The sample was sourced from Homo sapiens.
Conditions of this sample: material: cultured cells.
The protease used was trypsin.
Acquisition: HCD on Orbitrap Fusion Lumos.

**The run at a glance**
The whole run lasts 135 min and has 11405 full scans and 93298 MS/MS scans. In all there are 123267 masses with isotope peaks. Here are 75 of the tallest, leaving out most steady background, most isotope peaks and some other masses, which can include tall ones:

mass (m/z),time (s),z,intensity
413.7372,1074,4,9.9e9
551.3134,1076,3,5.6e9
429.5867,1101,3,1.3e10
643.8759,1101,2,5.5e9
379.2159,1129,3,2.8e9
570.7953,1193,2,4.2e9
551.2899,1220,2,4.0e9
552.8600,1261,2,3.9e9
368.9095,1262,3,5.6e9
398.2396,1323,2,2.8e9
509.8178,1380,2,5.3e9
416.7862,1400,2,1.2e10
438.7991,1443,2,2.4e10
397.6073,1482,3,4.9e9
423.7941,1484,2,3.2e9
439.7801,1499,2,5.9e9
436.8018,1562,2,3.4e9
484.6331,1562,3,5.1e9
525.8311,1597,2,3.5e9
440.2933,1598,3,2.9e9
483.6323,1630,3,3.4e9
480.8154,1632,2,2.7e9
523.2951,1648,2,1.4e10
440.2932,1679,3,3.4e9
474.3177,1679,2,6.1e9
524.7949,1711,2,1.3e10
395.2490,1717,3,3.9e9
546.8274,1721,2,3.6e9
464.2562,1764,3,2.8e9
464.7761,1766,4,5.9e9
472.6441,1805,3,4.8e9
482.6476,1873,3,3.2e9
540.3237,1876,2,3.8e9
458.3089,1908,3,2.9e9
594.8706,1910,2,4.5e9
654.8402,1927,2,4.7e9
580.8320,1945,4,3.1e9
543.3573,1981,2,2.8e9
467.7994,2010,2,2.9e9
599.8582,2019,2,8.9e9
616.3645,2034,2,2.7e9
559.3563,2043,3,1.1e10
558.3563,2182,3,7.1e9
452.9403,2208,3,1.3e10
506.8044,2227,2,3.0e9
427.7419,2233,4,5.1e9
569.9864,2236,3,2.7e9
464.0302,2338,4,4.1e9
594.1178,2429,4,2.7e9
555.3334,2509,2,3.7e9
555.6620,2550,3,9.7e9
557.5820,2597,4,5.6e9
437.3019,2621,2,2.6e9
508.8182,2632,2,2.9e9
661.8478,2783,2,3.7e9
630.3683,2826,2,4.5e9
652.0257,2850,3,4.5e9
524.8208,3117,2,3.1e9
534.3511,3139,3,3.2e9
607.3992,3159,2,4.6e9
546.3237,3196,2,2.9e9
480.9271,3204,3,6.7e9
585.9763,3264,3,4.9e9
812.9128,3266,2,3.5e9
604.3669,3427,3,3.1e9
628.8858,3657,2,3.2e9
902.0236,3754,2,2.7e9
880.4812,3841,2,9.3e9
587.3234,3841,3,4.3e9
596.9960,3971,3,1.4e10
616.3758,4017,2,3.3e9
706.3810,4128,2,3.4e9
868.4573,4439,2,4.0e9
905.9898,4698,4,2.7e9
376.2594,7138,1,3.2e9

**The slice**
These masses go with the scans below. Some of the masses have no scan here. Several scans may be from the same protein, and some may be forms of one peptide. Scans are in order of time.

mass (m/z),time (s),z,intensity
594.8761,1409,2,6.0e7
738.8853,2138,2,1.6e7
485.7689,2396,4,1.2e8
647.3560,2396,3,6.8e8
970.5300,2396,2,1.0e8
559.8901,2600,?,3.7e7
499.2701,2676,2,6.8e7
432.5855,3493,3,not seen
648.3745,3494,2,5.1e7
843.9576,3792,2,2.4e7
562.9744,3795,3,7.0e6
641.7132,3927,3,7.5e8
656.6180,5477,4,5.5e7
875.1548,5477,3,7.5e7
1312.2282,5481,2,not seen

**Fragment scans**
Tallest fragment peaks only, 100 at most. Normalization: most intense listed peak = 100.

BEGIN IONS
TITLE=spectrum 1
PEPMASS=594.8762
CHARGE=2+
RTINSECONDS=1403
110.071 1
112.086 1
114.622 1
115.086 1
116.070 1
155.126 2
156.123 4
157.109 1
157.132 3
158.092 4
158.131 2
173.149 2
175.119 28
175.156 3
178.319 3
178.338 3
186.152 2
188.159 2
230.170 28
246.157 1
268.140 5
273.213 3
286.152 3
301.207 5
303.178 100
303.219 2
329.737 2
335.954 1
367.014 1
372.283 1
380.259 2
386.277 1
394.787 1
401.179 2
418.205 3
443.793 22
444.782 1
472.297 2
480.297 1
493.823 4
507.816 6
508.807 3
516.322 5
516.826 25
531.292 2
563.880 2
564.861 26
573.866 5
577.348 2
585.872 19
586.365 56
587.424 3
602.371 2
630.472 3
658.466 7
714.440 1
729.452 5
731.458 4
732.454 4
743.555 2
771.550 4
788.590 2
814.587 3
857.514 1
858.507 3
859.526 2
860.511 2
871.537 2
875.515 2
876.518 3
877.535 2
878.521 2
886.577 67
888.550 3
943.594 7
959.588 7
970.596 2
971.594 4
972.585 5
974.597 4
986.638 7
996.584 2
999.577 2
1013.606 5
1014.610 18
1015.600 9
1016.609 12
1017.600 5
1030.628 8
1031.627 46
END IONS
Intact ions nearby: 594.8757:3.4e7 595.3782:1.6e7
Annotation: 175.119 [y1], 246.157 [y2], 303.178 [y3], 418.205 [y4], 531.292 [y5], 888.550 [y6], 444.782 [y6²⁺], 301.207 [b1], 658.466 [b2], 771.550 [b3], 886.577 [b4], 443.793 [b4²⁺], 943.594 [b5], 472.297 [b5²⁺], 507.816 [b6²⁺], 157.109 [y1-H2O], 158.092 [y1-NH3], 286.152 [y3-NH3], 401.179 [y4-NH3], 273.213 [a1], 630.472 [a2], 743.555 [a3], 585.872 [precursor-H2O²⁺], 586.365 [precursor-NH3²⁺], 112.086 [imm. R-NH3], 230.170 [tag ion]
Rank 1: (tmt)-AK(tmt)LDGAR [98%]
Protein: Protein AHNAK2 (AHNAK2, Q8IVF2)

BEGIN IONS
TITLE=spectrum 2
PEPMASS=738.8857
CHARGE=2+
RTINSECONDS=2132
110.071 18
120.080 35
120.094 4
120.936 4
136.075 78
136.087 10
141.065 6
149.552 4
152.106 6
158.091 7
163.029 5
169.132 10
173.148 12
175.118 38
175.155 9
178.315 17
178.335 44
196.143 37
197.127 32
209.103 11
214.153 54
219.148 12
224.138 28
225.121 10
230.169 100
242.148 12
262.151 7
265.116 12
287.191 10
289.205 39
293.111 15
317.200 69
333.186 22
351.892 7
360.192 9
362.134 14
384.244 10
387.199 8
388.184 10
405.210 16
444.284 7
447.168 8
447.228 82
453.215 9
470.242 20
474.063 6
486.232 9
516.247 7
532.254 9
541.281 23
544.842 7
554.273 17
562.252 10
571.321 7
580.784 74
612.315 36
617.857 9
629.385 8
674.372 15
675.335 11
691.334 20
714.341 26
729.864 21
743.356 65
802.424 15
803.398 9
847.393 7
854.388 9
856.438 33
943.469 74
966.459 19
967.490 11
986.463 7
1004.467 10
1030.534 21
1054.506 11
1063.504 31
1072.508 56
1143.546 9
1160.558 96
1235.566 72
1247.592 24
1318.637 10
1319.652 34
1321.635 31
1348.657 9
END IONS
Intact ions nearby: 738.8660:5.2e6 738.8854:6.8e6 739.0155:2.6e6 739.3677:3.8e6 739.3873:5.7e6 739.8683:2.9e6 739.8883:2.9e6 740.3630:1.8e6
Annotation: 175.118 [y1], 360.192 [y3], 447.228 [y4], 562.252 [y5], 675.335 [y6], 803.398 [y7], 966.459 [y8], 1063.504 [y9], 532.254 [y9²⁺], 1160.558 [y10], 580.784 [y10²⁺], 317.200 [b1], 674.372 [b4], 802.424 [b5], 1030.534 [b7], 158.091 [y1-NH3], 1143.546 [y10-NH3], 289.205 [a1], 729.864 [precursor-H2O²⁺], 405.210 [internal-YQL], 486.232 [internal-PPYQ], 714.341 [internal-PPYQLD], 136.075 [imm. Y], 230.169 [tag ion]
Rank 1: (tmt)-SPPYQLDSQGR [99%]
Protein: Basal cell adhesion molecule (BCAM, P50895)

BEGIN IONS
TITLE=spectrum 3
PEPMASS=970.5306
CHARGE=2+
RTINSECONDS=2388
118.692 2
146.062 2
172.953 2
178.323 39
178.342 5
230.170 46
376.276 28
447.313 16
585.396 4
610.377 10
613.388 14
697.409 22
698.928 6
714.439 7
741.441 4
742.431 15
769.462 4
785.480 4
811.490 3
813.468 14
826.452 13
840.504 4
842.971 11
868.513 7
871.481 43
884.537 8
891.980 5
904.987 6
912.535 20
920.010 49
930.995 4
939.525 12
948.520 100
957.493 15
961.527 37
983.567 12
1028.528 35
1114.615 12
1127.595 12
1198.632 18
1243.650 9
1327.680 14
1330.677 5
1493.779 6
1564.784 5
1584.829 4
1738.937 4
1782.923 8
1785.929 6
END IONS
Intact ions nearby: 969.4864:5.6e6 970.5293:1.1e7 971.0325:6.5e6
Annotation: 376.276 [y1], 447.313 [y2], 610.377 [y3], 697.409 [y4], 826.452 [y5], 957.493 [y6], 1028.528 [y7], 1127.595 [y8], 1198.632 [y9], 1327.680 [y10], 842.971 [y11²⁺], 871.481 [y12²⁺], 920.010 [y13²⁺], 613.388 [b4], 742.431 [b5], 813.468 [b6], 912.535 [b7], 983.567 [b8], 1114.615 [b9], 1243.650 [b10], 1330.677 [b11], 1564.784 [b13], 585.396 [a4], 714.439 [a5], 884.537 [a7], 961.527 [precursor-H2O²⁺], 811.490 [internal-PGK(tmt)EAV], 230.170 [tag ion]
Rank 1: TPGK(tmt)EAVAMESYAK(tmt) [99%]
Protein: T-complex protein 1 subunit beta (CCT2, P78371)

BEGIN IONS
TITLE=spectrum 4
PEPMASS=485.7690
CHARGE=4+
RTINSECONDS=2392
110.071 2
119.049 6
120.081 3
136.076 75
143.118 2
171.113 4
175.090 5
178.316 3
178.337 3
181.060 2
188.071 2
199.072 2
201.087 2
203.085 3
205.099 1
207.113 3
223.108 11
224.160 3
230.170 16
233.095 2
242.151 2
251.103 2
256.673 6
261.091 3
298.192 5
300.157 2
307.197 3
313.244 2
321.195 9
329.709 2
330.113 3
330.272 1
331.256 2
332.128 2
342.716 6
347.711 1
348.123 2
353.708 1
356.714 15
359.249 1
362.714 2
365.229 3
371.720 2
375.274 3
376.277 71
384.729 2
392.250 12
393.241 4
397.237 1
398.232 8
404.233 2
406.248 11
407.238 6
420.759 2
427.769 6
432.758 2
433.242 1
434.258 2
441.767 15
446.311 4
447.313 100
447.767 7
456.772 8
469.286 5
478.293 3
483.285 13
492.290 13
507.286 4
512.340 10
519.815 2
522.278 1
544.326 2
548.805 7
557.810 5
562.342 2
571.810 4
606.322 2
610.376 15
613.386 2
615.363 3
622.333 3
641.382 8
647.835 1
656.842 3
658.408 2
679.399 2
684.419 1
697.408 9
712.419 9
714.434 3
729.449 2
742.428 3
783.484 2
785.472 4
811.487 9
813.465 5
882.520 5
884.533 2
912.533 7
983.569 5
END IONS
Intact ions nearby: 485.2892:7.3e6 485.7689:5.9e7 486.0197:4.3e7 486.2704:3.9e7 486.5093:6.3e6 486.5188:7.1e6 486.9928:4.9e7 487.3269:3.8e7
Same neutral mass as scan 3, at another charge and at about the same time. Shared peaks include that scan's b5, b6, b7, b8, y1, y2, y3 and y4.
Annotation: 376.277 [y1], 447.313 [y2], 224.160 [y2²⁺], 610.376 [y3], 697.408 [y4], 613.386 [b4], 307.197 [b4²⁺], 742.428 [b5], 371.720 [b5²⁺], 813.465 [b6], 407.238 [b6²⁺], 912.533 [b7], 456.772 [b7²⁺], 983.569 [b8], 492.290 [b8²⁺], 557.810 [b9²⁺], 622.333 [b10²⁺], 359.249 [y1-NH3], 679.399 [y4-H2O], 298.192 [b4-H2O²⁺], 362.714 [b5-H2O²⁺], 398.232 [b6-H2O²⁺], 447.767 [b7-H2O²⁺], 483.285 [b8-H2O²⁺], 548.805 [b9-H2O²⁺], 656.842 [b11-H2O²⁺], 171.113 [a2], 714.434 [a5], 785.472 [a6], 175.090 [internal-AM-CO], 201.087 [internal-EA], 203.085 [internal-AM], 223.108 [internal-SY-CO], 233.095 [internal-ME-CO], 242.151 [internal-AVA], 251.103 [internal-SY], 261.091 [internal-ME], 300.157 [internal-EAV], 330.113 [internal-MES-H2O], 332.128 [internal-AME], 348.123 [internal-MES], 512.340 [internal-PGK(tmt)], 544.326 [internal-GK(tmt)E], 615.363 [internal-GK(tmt)EA], 641.382 [internal-PGK(tmt)E], 712.419 [internal-PGK(tmt)EA], 811.487 [internal-PGK(tmt)EAV], 136.076 [imm. Y], 230.170 [tag ion]
Rank 1: TPGK(tmt)EAVAMESYAK(tmt) [99%]
Protein: T-complex protein 1 subunit beta (CCT2, P78371)

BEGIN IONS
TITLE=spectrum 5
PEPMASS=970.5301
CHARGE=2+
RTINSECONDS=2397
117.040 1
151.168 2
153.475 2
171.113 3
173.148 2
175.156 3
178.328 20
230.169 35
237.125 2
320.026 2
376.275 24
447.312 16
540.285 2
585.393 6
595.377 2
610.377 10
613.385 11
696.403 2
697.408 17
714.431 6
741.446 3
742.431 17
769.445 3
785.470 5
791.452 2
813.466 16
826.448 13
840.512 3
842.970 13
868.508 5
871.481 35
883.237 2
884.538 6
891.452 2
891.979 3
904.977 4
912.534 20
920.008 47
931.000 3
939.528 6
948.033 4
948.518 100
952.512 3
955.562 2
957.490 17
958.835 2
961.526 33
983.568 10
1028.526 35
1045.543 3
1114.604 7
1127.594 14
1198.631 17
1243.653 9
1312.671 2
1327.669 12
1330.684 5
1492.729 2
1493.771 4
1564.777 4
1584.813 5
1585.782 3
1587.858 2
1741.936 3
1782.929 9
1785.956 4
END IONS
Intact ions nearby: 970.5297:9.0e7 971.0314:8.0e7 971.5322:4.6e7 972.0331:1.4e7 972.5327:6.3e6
Same precursor as scan 3 and at about the same time. The peaks in common include that scan's y6, y7, y8, y9, y10, y11²⁺, y12²⁺ and y13²⁺.
Annotation: 376.275 [y1], 447.312 [y2], 610.377 [y3], 697.408 [y4], 826.448 [y5], 957.490 [y6], 1028.526 [y7], 1127.594 [y8], 1198.631 [y9], 1327.669 [y10], 842.970 [y11²⁺], 871.481 [y12²⁺], 920.008 [y13²⁺], 613.385 [b4], 742.431 [b5], 813.466 [b6], 912.534 [b7], 983.568 [b8], 1114.604 [b9], 1243.653 [b10], 1330.684 [b11], 1564.777 [b13], 595.377 [b4-H2O], 1312.671 [b11-H2O], 171.113 [a2], 585.393 [a4], 714.431 [a5], 785.470 [a6], 884.538 [a7], 961.526 [precursor-H2O²⁺], 230.169 [tag ion]
Rank 1: TPGK(tmt)EAVAMESYAK(tmt) [99%]
Protein: T-complex protein 1 subunit beta (CCT2, P78371)

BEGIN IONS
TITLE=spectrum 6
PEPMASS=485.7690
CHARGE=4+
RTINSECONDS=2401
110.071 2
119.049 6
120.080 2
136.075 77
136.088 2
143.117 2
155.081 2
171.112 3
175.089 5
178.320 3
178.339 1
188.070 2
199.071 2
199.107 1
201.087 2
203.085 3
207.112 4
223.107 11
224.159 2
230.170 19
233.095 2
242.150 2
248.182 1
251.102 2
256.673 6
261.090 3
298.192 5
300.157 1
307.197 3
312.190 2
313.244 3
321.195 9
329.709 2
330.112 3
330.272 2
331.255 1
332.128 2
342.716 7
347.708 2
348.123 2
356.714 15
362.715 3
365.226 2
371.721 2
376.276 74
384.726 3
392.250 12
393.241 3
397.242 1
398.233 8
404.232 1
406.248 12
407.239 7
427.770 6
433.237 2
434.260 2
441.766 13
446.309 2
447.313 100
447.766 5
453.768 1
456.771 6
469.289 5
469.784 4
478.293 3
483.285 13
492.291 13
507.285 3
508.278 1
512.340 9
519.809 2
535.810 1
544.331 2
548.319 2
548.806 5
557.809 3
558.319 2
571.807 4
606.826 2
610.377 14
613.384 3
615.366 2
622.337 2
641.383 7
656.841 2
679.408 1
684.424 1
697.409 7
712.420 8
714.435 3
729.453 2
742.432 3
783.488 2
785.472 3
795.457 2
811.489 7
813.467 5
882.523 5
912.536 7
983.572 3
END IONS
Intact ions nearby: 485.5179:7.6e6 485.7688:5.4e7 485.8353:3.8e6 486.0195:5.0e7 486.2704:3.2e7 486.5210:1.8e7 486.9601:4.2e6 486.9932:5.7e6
Same precursor as scan 4 and at about the same time. Recurring here: scan 4's b8²⁺, b9²⁺, b10²⁺, y1, y2, y2²⁺, y3 and y4.
Annotation: 376.276 [y1], 447.313 [y2], 224.159 [y2²⁺], 610.377 [y3], 697.409 [y4], 199.107 [b2], 613.384 [b4], 307.197 [b4²⁺], 742.432 [b5], 371.721 [b5²⁺], 813.467 [b6], 407.239 [b6²⁺], 912.536 [b7], 456.771 [b7²⁺], 983.572 [b8], 492.291 [b8²⁺], 557.809 [b9²⁺], 622.337 [b10²⁺], 298.192 [b4-H2O²⁺], 362.715 [b5-H2O²⁺], 795.457 [b6-H2O], 398.233 [b6-H2O²⁺], 447.766 [b7-H2O²⁺], 483.285 [b8-H2O²⁺], 548.806 [b9-H2O²⁺], 656.841 [b11-H2O²⁺], 171.112 [a2], 714.435 [a5], 785.472 [a6], 155.081 [internal-PG], 175.089 [internal-AM-CO], 201.087 [internal-EA], 203.085 [internal-AM], 223.107 [internal-SY-CO], 233.095 [internal-ME-CO], 242.150 [internal-AVA], 251.102 [internal-SY], 261.090 [internal-ME], 300.157 [internal-EAV], 330.112 [internal-MES-H2O], 332.128 [internal-AME], 348.123 [internal-MES], 512.340 [internal-PGK(tmt)], 544.331 [internal-GK(tmt)E], 615.366 [internal-GK(tmt)EA], 641.383 [internal-PGK(tmt)E], 712.420 [internal-PGK(tmt)EA], 811.489 [internal-PGK(tmt)EAV], 136.075 [imm. Y], 230.170 [tag ion]
Rank 1: TPGK(tmt)EAVAMESYAK(tmt) [99%]
Protein: T-complex protein 1 subunit beta (CCT2, P78371)

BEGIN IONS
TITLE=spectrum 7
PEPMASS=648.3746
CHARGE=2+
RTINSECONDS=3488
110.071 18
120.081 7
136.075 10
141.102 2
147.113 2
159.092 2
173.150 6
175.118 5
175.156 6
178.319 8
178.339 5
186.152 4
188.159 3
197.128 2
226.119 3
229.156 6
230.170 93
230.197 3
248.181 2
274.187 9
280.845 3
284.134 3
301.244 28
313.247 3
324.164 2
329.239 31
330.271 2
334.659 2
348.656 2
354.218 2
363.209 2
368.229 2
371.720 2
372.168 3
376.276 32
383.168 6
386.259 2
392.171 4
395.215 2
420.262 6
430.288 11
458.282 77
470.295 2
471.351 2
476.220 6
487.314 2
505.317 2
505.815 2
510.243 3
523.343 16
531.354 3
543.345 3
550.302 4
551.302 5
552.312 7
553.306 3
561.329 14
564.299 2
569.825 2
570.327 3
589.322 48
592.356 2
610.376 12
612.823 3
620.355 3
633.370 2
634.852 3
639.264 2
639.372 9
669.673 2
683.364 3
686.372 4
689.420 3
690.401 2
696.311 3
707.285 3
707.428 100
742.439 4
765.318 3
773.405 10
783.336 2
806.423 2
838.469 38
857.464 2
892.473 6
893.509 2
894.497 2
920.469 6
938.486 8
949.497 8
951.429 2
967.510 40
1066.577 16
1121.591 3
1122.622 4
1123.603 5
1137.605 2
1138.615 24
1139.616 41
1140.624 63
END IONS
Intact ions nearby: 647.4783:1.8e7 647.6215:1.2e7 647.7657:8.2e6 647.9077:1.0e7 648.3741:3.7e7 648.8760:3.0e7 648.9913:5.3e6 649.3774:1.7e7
Annotation: 376.276 [y1], 523.343 [y2], 610.376 [y3], 707.428 [y4], 354.218 [y4²⁺], 838.469 [y5], 967.510 [y6], 329.239 [b1], 458.282 [b2], 589.322 [b3], 686.372 [b4], 773.405 [b5], 920.469 [b6], 689.420 [y4-H2O], 690.401 [y4-NH3], 949.497 [y6-H2O], 301.244 [a1], 430.288 [a2], 561.329 [a3], 639.372 [precursor-H2O²⁺], 120.081 [imm. F], 230.170 [tag ion]
Rank 1: (tmt)-VEMPSFK(tmt) [99%]
Protein: Protein AHNAK2 (AHNAK2, Q8IVF2)

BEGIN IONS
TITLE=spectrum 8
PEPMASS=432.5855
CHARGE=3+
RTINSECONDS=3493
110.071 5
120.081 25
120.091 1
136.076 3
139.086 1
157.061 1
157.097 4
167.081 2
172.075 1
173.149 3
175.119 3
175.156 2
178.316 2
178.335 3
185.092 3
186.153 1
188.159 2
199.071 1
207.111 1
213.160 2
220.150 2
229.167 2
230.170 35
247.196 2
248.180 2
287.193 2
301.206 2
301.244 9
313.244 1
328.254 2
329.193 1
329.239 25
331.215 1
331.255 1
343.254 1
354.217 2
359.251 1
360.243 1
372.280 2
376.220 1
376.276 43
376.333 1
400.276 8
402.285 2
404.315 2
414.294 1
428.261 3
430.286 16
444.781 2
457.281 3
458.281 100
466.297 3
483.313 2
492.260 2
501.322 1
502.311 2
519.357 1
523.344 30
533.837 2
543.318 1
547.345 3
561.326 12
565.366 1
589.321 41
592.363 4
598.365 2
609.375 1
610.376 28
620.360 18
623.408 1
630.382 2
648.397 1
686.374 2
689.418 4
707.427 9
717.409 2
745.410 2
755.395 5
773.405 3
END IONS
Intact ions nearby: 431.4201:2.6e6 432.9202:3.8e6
Same neutral mass as scan 7, in a different charge state and at about the same time. Shared peaks include scan 7's b3, b4, b5, y1, y2, y3, y4 and y4²⁺.
Annotation: 376.276 [y1], 523.344 [y2], 610.376 [y3], 707.427 [y4], 354.217 [y4²⁺], 329.239 [b1], 458.281 [b2], 589.321 [b3], 686.374 [b4], 773.405 [b5], 359.251 [y1-NH3], 592.363 [y3-H2O], 689.418 [y4-H2O], 755.395 [b5-H2O], 301.244 [a1], 430.286 [a2], 561.326 [a3], 745.410 [a5], 157.097 [internal-PS-CO], 167.081 [internal-PS-H2O], 185.092 [internal-PS], 120.081 [imm. F], 230.170 [tag ion]
Rank 1: (tmt)-VEMPSFK(tmt) [98%]
Protein: Protein AHNAK2 (AHNAK2, Q8IVF2)

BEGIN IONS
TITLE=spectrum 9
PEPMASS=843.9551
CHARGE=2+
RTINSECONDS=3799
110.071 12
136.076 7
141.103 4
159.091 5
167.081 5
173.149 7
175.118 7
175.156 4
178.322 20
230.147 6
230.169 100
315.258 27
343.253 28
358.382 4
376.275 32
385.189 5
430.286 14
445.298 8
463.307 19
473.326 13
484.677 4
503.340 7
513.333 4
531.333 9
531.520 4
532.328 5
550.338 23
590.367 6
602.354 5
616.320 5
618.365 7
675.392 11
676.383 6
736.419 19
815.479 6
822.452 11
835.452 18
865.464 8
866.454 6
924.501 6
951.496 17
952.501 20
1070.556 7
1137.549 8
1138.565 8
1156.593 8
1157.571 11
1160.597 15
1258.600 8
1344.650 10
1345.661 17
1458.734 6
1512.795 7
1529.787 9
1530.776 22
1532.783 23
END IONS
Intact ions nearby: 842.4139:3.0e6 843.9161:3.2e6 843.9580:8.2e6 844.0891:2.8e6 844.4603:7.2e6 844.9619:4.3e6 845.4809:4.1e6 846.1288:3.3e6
Annotation: 376.275 [y1], 463.307 [y2], 550.338 [y3], 736.419 [y4], 865.464 [y5], 1156.593 [y8], 1344.650 [y10], 343.253 [b1], 430.286 [b2], 531.333 [b3], 618.365 [b4], 675.392 [b5], 822.452 [b6], 951.496 [b7], 445.298 [y2-H2O], 532.328 [y3-H2O], 1138.565 [y8-H2O], 315.258 [a1], 503.340 [a3], 590.367 [a4], 835.452 [precursor-NH3²⁺], 159.091 [imm. W], 230.169 [tag ion], 952.501 [b7 M+1], 1345.661 [y10 M+1]
Rank 1: (tmt)-LSTSGFEWSSK(tmt) [99%]
Protein: Protein AHNAK2 (AHNAK2, Q8IVF2)

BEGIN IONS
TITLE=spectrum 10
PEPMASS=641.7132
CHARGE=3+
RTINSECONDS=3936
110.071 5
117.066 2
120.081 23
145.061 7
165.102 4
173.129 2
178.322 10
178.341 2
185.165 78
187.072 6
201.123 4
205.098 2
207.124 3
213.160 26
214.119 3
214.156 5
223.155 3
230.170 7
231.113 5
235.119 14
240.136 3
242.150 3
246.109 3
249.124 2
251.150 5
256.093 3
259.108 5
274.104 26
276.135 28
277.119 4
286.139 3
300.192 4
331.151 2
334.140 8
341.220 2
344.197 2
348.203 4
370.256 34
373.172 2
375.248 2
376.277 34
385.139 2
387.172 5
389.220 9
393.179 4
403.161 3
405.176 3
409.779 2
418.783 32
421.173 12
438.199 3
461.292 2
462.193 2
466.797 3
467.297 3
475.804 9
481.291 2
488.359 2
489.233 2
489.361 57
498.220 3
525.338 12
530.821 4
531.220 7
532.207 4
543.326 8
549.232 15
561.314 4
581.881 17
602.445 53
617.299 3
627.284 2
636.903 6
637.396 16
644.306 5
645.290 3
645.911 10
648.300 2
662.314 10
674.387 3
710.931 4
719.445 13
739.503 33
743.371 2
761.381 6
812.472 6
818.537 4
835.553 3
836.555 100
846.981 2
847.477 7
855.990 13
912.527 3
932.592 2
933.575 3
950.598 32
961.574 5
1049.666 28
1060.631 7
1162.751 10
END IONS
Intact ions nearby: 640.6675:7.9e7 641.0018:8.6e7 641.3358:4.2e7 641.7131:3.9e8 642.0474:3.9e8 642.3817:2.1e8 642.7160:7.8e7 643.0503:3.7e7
Annotation: nothing assigned
Rank 1: no peptide assigned

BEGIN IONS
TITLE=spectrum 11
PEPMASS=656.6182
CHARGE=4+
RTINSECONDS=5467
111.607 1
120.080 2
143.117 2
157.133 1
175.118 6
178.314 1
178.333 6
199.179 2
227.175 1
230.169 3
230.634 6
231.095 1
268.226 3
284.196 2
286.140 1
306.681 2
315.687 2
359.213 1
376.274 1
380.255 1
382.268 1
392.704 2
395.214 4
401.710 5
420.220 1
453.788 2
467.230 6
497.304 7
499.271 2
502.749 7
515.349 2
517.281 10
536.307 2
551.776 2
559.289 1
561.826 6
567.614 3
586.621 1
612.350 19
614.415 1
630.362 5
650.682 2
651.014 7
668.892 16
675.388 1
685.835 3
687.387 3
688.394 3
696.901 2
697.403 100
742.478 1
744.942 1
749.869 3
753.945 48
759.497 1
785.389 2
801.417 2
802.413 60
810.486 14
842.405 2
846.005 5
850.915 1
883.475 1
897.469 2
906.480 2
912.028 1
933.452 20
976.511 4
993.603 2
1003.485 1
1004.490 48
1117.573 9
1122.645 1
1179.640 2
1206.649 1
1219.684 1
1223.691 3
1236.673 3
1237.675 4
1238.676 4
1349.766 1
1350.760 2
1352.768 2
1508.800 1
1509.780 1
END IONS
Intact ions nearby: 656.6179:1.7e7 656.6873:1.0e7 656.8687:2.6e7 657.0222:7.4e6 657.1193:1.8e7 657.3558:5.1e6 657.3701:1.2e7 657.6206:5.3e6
Annotation: 175.118 [y1], 759.497 [y4], 380.255 [y4²⁺], 453.788 [y5²⁺], 993.603 [y6], 497.304 [y6²⁺], 1122.645 [y7], 561.826 [y7²⁺], 1223.691 [y8], 612.350 [y8²⁺], 668.892 [y9²⁺], 697.403 [y10²⁺], 753.945 [y11²⁺], 810.486 [y12²⁺], 846.005 [y13²⁺], 359.213 [b1], 517.281 [b3], 630.362 [b4], 687.387 [b5], 802.413 [b6], 933.452 [b7], 1004.490 [b8], 1117.573 [b9], 515.349 [y2-NH3], 614.415 [y3-NH3], 742.478 [y4-NH3], 688.394 [y10-H2O²⁺], 744.942 [y11-H2O²⁺], 499.271 [b3-H2O], 199.179 [internal-IL-CO], 227.175 [internal-IL], 231.095 [internal-TE], 284.196 [internal-ILG], 286.140 [internal-IGD], 120.080 [imm. F], 230.169 [tag ion]
Rank 1: (tmt)-EGTIGDMAILGITESFQVK(tmt)R [99%]
Protein: T-complex protein 1 subunit beta (CCT2, P78371)

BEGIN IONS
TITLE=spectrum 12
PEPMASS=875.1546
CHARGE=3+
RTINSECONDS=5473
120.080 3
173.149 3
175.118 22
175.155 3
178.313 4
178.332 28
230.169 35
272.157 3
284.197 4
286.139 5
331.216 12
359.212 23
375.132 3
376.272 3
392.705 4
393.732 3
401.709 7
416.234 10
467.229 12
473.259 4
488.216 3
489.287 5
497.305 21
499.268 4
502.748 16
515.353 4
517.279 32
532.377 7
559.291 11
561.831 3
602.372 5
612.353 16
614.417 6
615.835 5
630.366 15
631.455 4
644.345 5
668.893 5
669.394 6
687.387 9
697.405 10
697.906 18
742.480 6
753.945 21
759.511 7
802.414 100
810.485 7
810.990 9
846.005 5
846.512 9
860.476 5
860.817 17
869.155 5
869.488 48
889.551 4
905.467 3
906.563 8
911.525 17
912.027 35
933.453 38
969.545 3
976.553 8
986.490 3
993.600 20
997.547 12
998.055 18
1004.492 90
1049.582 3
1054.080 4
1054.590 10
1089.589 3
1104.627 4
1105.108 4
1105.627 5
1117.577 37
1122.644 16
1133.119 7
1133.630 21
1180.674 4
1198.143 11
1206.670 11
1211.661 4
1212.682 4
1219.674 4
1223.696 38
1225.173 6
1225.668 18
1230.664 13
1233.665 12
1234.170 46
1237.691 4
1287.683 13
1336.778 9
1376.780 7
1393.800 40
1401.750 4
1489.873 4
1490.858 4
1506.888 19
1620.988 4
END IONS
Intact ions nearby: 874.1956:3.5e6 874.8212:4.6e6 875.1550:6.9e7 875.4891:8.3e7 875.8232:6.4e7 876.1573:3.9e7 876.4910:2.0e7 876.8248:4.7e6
Same neutral mass as scan 11, at another charge and at about the same time. Recurring here: that scan's y7²⁺, y8, y8²⁺, y9²⁺, y10²⁺, y11²⁺, y12²⁺ and y13²⁺.
Annotation: 175.118 [y1], 532.377 [y2], 759.511 [y4], 906.563 [y5], 993.600 [y6], 497.305 [y6²⁺], 1122.644 [y7], 561.831 [y7²⁺], 1223.696 [y8], 612.353 [y8²⁺], 1336.778 [y9], 668.893 [y9²⁺], 1393.800 [y10], 697.405 [y10²⁺], 1506.888 [y11], 753.945 [y11²⁺], 810.485 [y12²⁺], 846.005 [y13²⁺], 911.525 [y14²⁺], 997.547 [y16²⁺], 1104.627 [y18²⁺], 1133.119 [y19²⁺], 359.212 [b1], 416.234 [b2], 517.279 [b3], 630.366 [b4], 687.387 [b5], 802.414 [b6], 933.453 [b7], 1004.492 [b8], 1117.577 [b9], 1230.664 [b10], 1287.683 [b11], 1225.173 [b19²⁺], 515.353 [y2-NH3], 614.417 [y3-NH3], 742.480 [y4-NH3], 889.551 [y5-NH3], 1105.627 [y7-NH3], 1206.670 [y8-NH3], 1376.780 [y10-NH3], 499.268 [b3-H2O], 986.490 [b8-H2O], 331.216 [a1], 489.287 [a3], 602.372 [a4], 869.155 [precursor-H2O³⁺], 869.488 [precursor-NH3³⁺], 284.197 [internal-ILG], 286.139 [internal-IGD], 375.132 [internal-GDMA], 120.080 [imm. F], 230.169 [tag ion], 669.394 [y9²⁺ M+1], 810.990 [y12²⁺ M+1], 846.512 [y13²⁺ M+1], 912.027 [y14²⁺ M+1], 998.055 [y16²⁺ M+1]
Rank 1: (tmt)-EGTIGDMAILGITESFQVK(tmt)R [99%]
Protein: T-complex protein 1 subunit beta (CCT2, P78371)

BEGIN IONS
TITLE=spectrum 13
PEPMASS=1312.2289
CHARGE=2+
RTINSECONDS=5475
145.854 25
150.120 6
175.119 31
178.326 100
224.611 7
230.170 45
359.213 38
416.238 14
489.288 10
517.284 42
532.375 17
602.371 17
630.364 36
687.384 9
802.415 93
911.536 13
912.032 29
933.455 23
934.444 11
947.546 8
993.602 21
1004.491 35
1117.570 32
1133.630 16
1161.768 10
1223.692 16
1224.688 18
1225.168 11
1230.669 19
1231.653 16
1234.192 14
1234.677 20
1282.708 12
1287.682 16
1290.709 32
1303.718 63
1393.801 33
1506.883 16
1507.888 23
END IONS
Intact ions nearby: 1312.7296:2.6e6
The same neutral mass as scan 11, at another charge and at about the same time. The peaks in common include scan 11's b5, b6, b7, b8, b9, y1, y6 and y8.
Annotation: 175.119 [y1], 532.375 [y2], 993.602 [y6], 1223.692 [y8], 1393.801 [y10], 1506.883 [y11], 911.536 [y14²⁺], 359.213 [b1], 416.238 [b2], 517.284 [b3], 630.364 [b4], 687.384 [b5], 802.415 [b6], 933.455 [b7], 1004.491 [b8], 1117.570 [b9], 1230.669 [b10], 1287.682 [b11], 1225.168 [b19²⁺], 489.288 [a3], 602.371 [a4], 1303.718 [precursor-NH3²⁺], 230.170 [tag ion], 1224.688 [y8 M+1], 1507.888 [y11 M+1]
Rank 1: (tmt)-EGTIGDMAILGITESFQVK(tmt)R [99%]
Protein: T-complex protein 1 subunit beta (CCT2, P78371)

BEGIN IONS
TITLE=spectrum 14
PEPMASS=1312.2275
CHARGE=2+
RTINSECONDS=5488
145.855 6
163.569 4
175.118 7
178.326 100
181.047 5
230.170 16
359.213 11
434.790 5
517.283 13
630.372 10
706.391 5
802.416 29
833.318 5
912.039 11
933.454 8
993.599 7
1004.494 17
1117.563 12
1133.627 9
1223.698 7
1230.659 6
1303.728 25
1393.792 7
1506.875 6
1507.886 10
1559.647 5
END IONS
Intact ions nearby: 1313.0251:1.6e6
Same neutral mass as scan 12, at another charge and at about the same time. Shared peaks include scan 12's b8, b9, b10, y1, y6, y8, y10 and y11.
Annotation: 175.118 [y1], 993.599 [y6], 1223.698 [y8], 1393.792 [y10], 1506.875 [y11], 359.213 [b1], 517.283 [b3], 630.372 [b4], 802.416 [b6], 933.454 [b7], 1004.494 [b8], 1117.563 [b9], 1230.659 [b10], 1303.728 [precursor-NH3²⁺], 230.170 [tag ion], 1507.886 [y11 M+1]
Rank 1: (tmt)-EGTIGDMAILGITESFQVK(tmt)R [99%]
Protein: T-complex protein 1 subunit beta (CCT2, P78371)

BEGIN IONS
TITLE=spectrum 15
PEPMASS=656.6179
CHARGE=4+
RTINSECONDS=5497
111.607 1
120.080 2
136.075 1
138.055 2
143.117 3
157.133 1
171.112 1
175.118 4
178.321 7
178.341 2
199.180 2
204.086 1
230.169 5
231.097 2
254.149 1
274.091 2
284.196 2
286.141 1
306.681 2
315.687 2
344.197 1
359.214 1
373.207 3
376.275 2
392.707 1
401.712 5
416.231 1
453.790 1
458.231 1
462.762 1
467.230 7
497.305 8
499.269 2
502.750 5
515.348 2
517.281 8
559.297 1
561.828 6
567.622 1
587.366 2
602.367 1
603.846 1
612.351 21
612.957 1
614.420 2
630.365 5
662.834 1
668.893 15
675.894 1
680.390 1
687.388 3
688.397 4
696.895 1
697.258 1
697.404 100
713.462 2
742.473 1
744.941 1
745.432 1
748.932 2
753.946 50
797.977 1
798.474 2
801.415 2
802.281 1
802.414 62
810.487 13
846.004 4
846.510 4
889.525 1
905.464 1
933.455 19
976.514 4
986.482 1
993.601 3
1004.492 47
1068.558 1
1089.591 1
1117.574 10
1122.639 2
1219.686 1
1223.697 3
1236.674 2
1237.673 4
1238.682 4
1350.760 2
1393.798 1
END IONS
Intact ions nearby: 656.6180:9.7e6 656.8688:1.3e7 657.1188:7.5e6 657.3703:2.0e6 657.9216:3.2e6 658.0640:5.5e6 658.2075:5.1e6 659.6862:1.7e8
The same neutral mass as scan 12, in a different charge state and at about the same time. Shared peaks include scan 12's y8, y8²⁺, y9²⁺, y10, y10²⁺, y11²⁺, y12²⁺ and y13²⁺.
Annotation: 175.118 [y1], 453.790 [y5²⁺], 993.601 [y6], 497.305 [y6²⁺], 1122.639 [y7], 561.828 [y7²⁺], 1223.697 [y8], 612.351 [y8²⁺], 668.893 [y9²⁺], 1393.798 [y10], 697.404 [y10²⁺], 753.946 [y11²⁺], 810.487 [y12²⁺], 846.004 [y13²⁺], 359.214 [b1], 416.231 [b2], 517.281 [b3], 630.365 [b4], 687.388 [b5], 802.414 [b6], 933.455 [b7], 1004.492 [b8], 1117.574 [b9], 515.348 [y2-NH3], 614.420 [y3-NH3], 742.473 [y4-NH3], 688.397 [y10-H2O²⁺], 744.941 [y11-H2O²⁺], 745.432 [y11-NH3²⁺], 499.269 [b3-H2O], 986.482 [b8-H2O], 602.367 [a4], 905.464 [a7], 143.117 [internal-IG-CO], 171.112 [internal-IG], 231.097 [internal-TE], 284.196 [internal-ILG], 286.141 [internal-IGD], 120.080 [imm. F], 230.169 [tag ion], 846.510 [y13²⁺ M+1]
Rank 1: (tmt)-EGTIGDMAILGITESFQVK(tmt)R [99%]
Protein: T-complex protein 1 subunit beta (CCT2, P78371)

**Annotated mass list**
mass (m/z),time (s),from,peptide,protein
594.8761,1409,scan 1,(tmt)-AK(tmt)LDGAR,AHNAK2
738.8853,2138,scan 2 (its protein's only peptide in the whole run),(tmt)-SPPYQLDSQGR,BCAM (rests on one peptide)
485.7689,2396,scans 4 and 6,TPGK(tmt)EAVAMESYAK(tmt),CCT2
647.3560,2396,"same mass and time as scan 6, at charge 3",TPGK(tmt)EAVAMESYAK(tmt),CCT2
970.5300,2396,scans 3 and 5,TPGK(tmt)EAVAMESYAK(tmt),CCT2
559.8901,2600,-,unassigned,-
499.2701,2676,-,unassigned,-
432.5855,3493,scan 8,(tmt)-VEMPSFK(tmt),AHNAK2
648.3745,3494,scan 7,(tmt)-VEMPSFK(tmt),AHNAK2
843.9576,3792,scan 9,(tmt)-LSTSGFEWSSK(tmt),AHNAK2
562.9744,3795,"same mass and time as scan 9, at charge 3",(tmt)-LSTSGFEWSSK(tmt),AHNAK2
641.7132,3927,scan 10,unassigned,-
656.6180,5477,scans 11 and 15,(tmt)-EGTIGDMAILGITESFQVK(tmt)R,CCT2
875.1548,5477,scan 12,(tmt)-EGTIGDMAILGITESFQVK(tmt)R,CCT2
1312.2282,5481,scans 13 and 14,(tmt)-EGTIGDMAILGITESFQVK(tmt)R,CCT2

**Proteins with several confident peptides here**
- Scans 1, 7, 8 and 9: 3 peptides of Protein AHNAK2 (AHNAK2, Q8IVF2). These scans cover residues 808-814, 919-925 and 4633-4643 of its 5795 residues.
- Scans 3, 4, 5, 6, 11, 12, 13, 14 and 15: 2 peptides of T-complex protein 1 subunit beta (CCT2, P78371). These scans cover residues 428-441 and 482-501 of its 535 residues.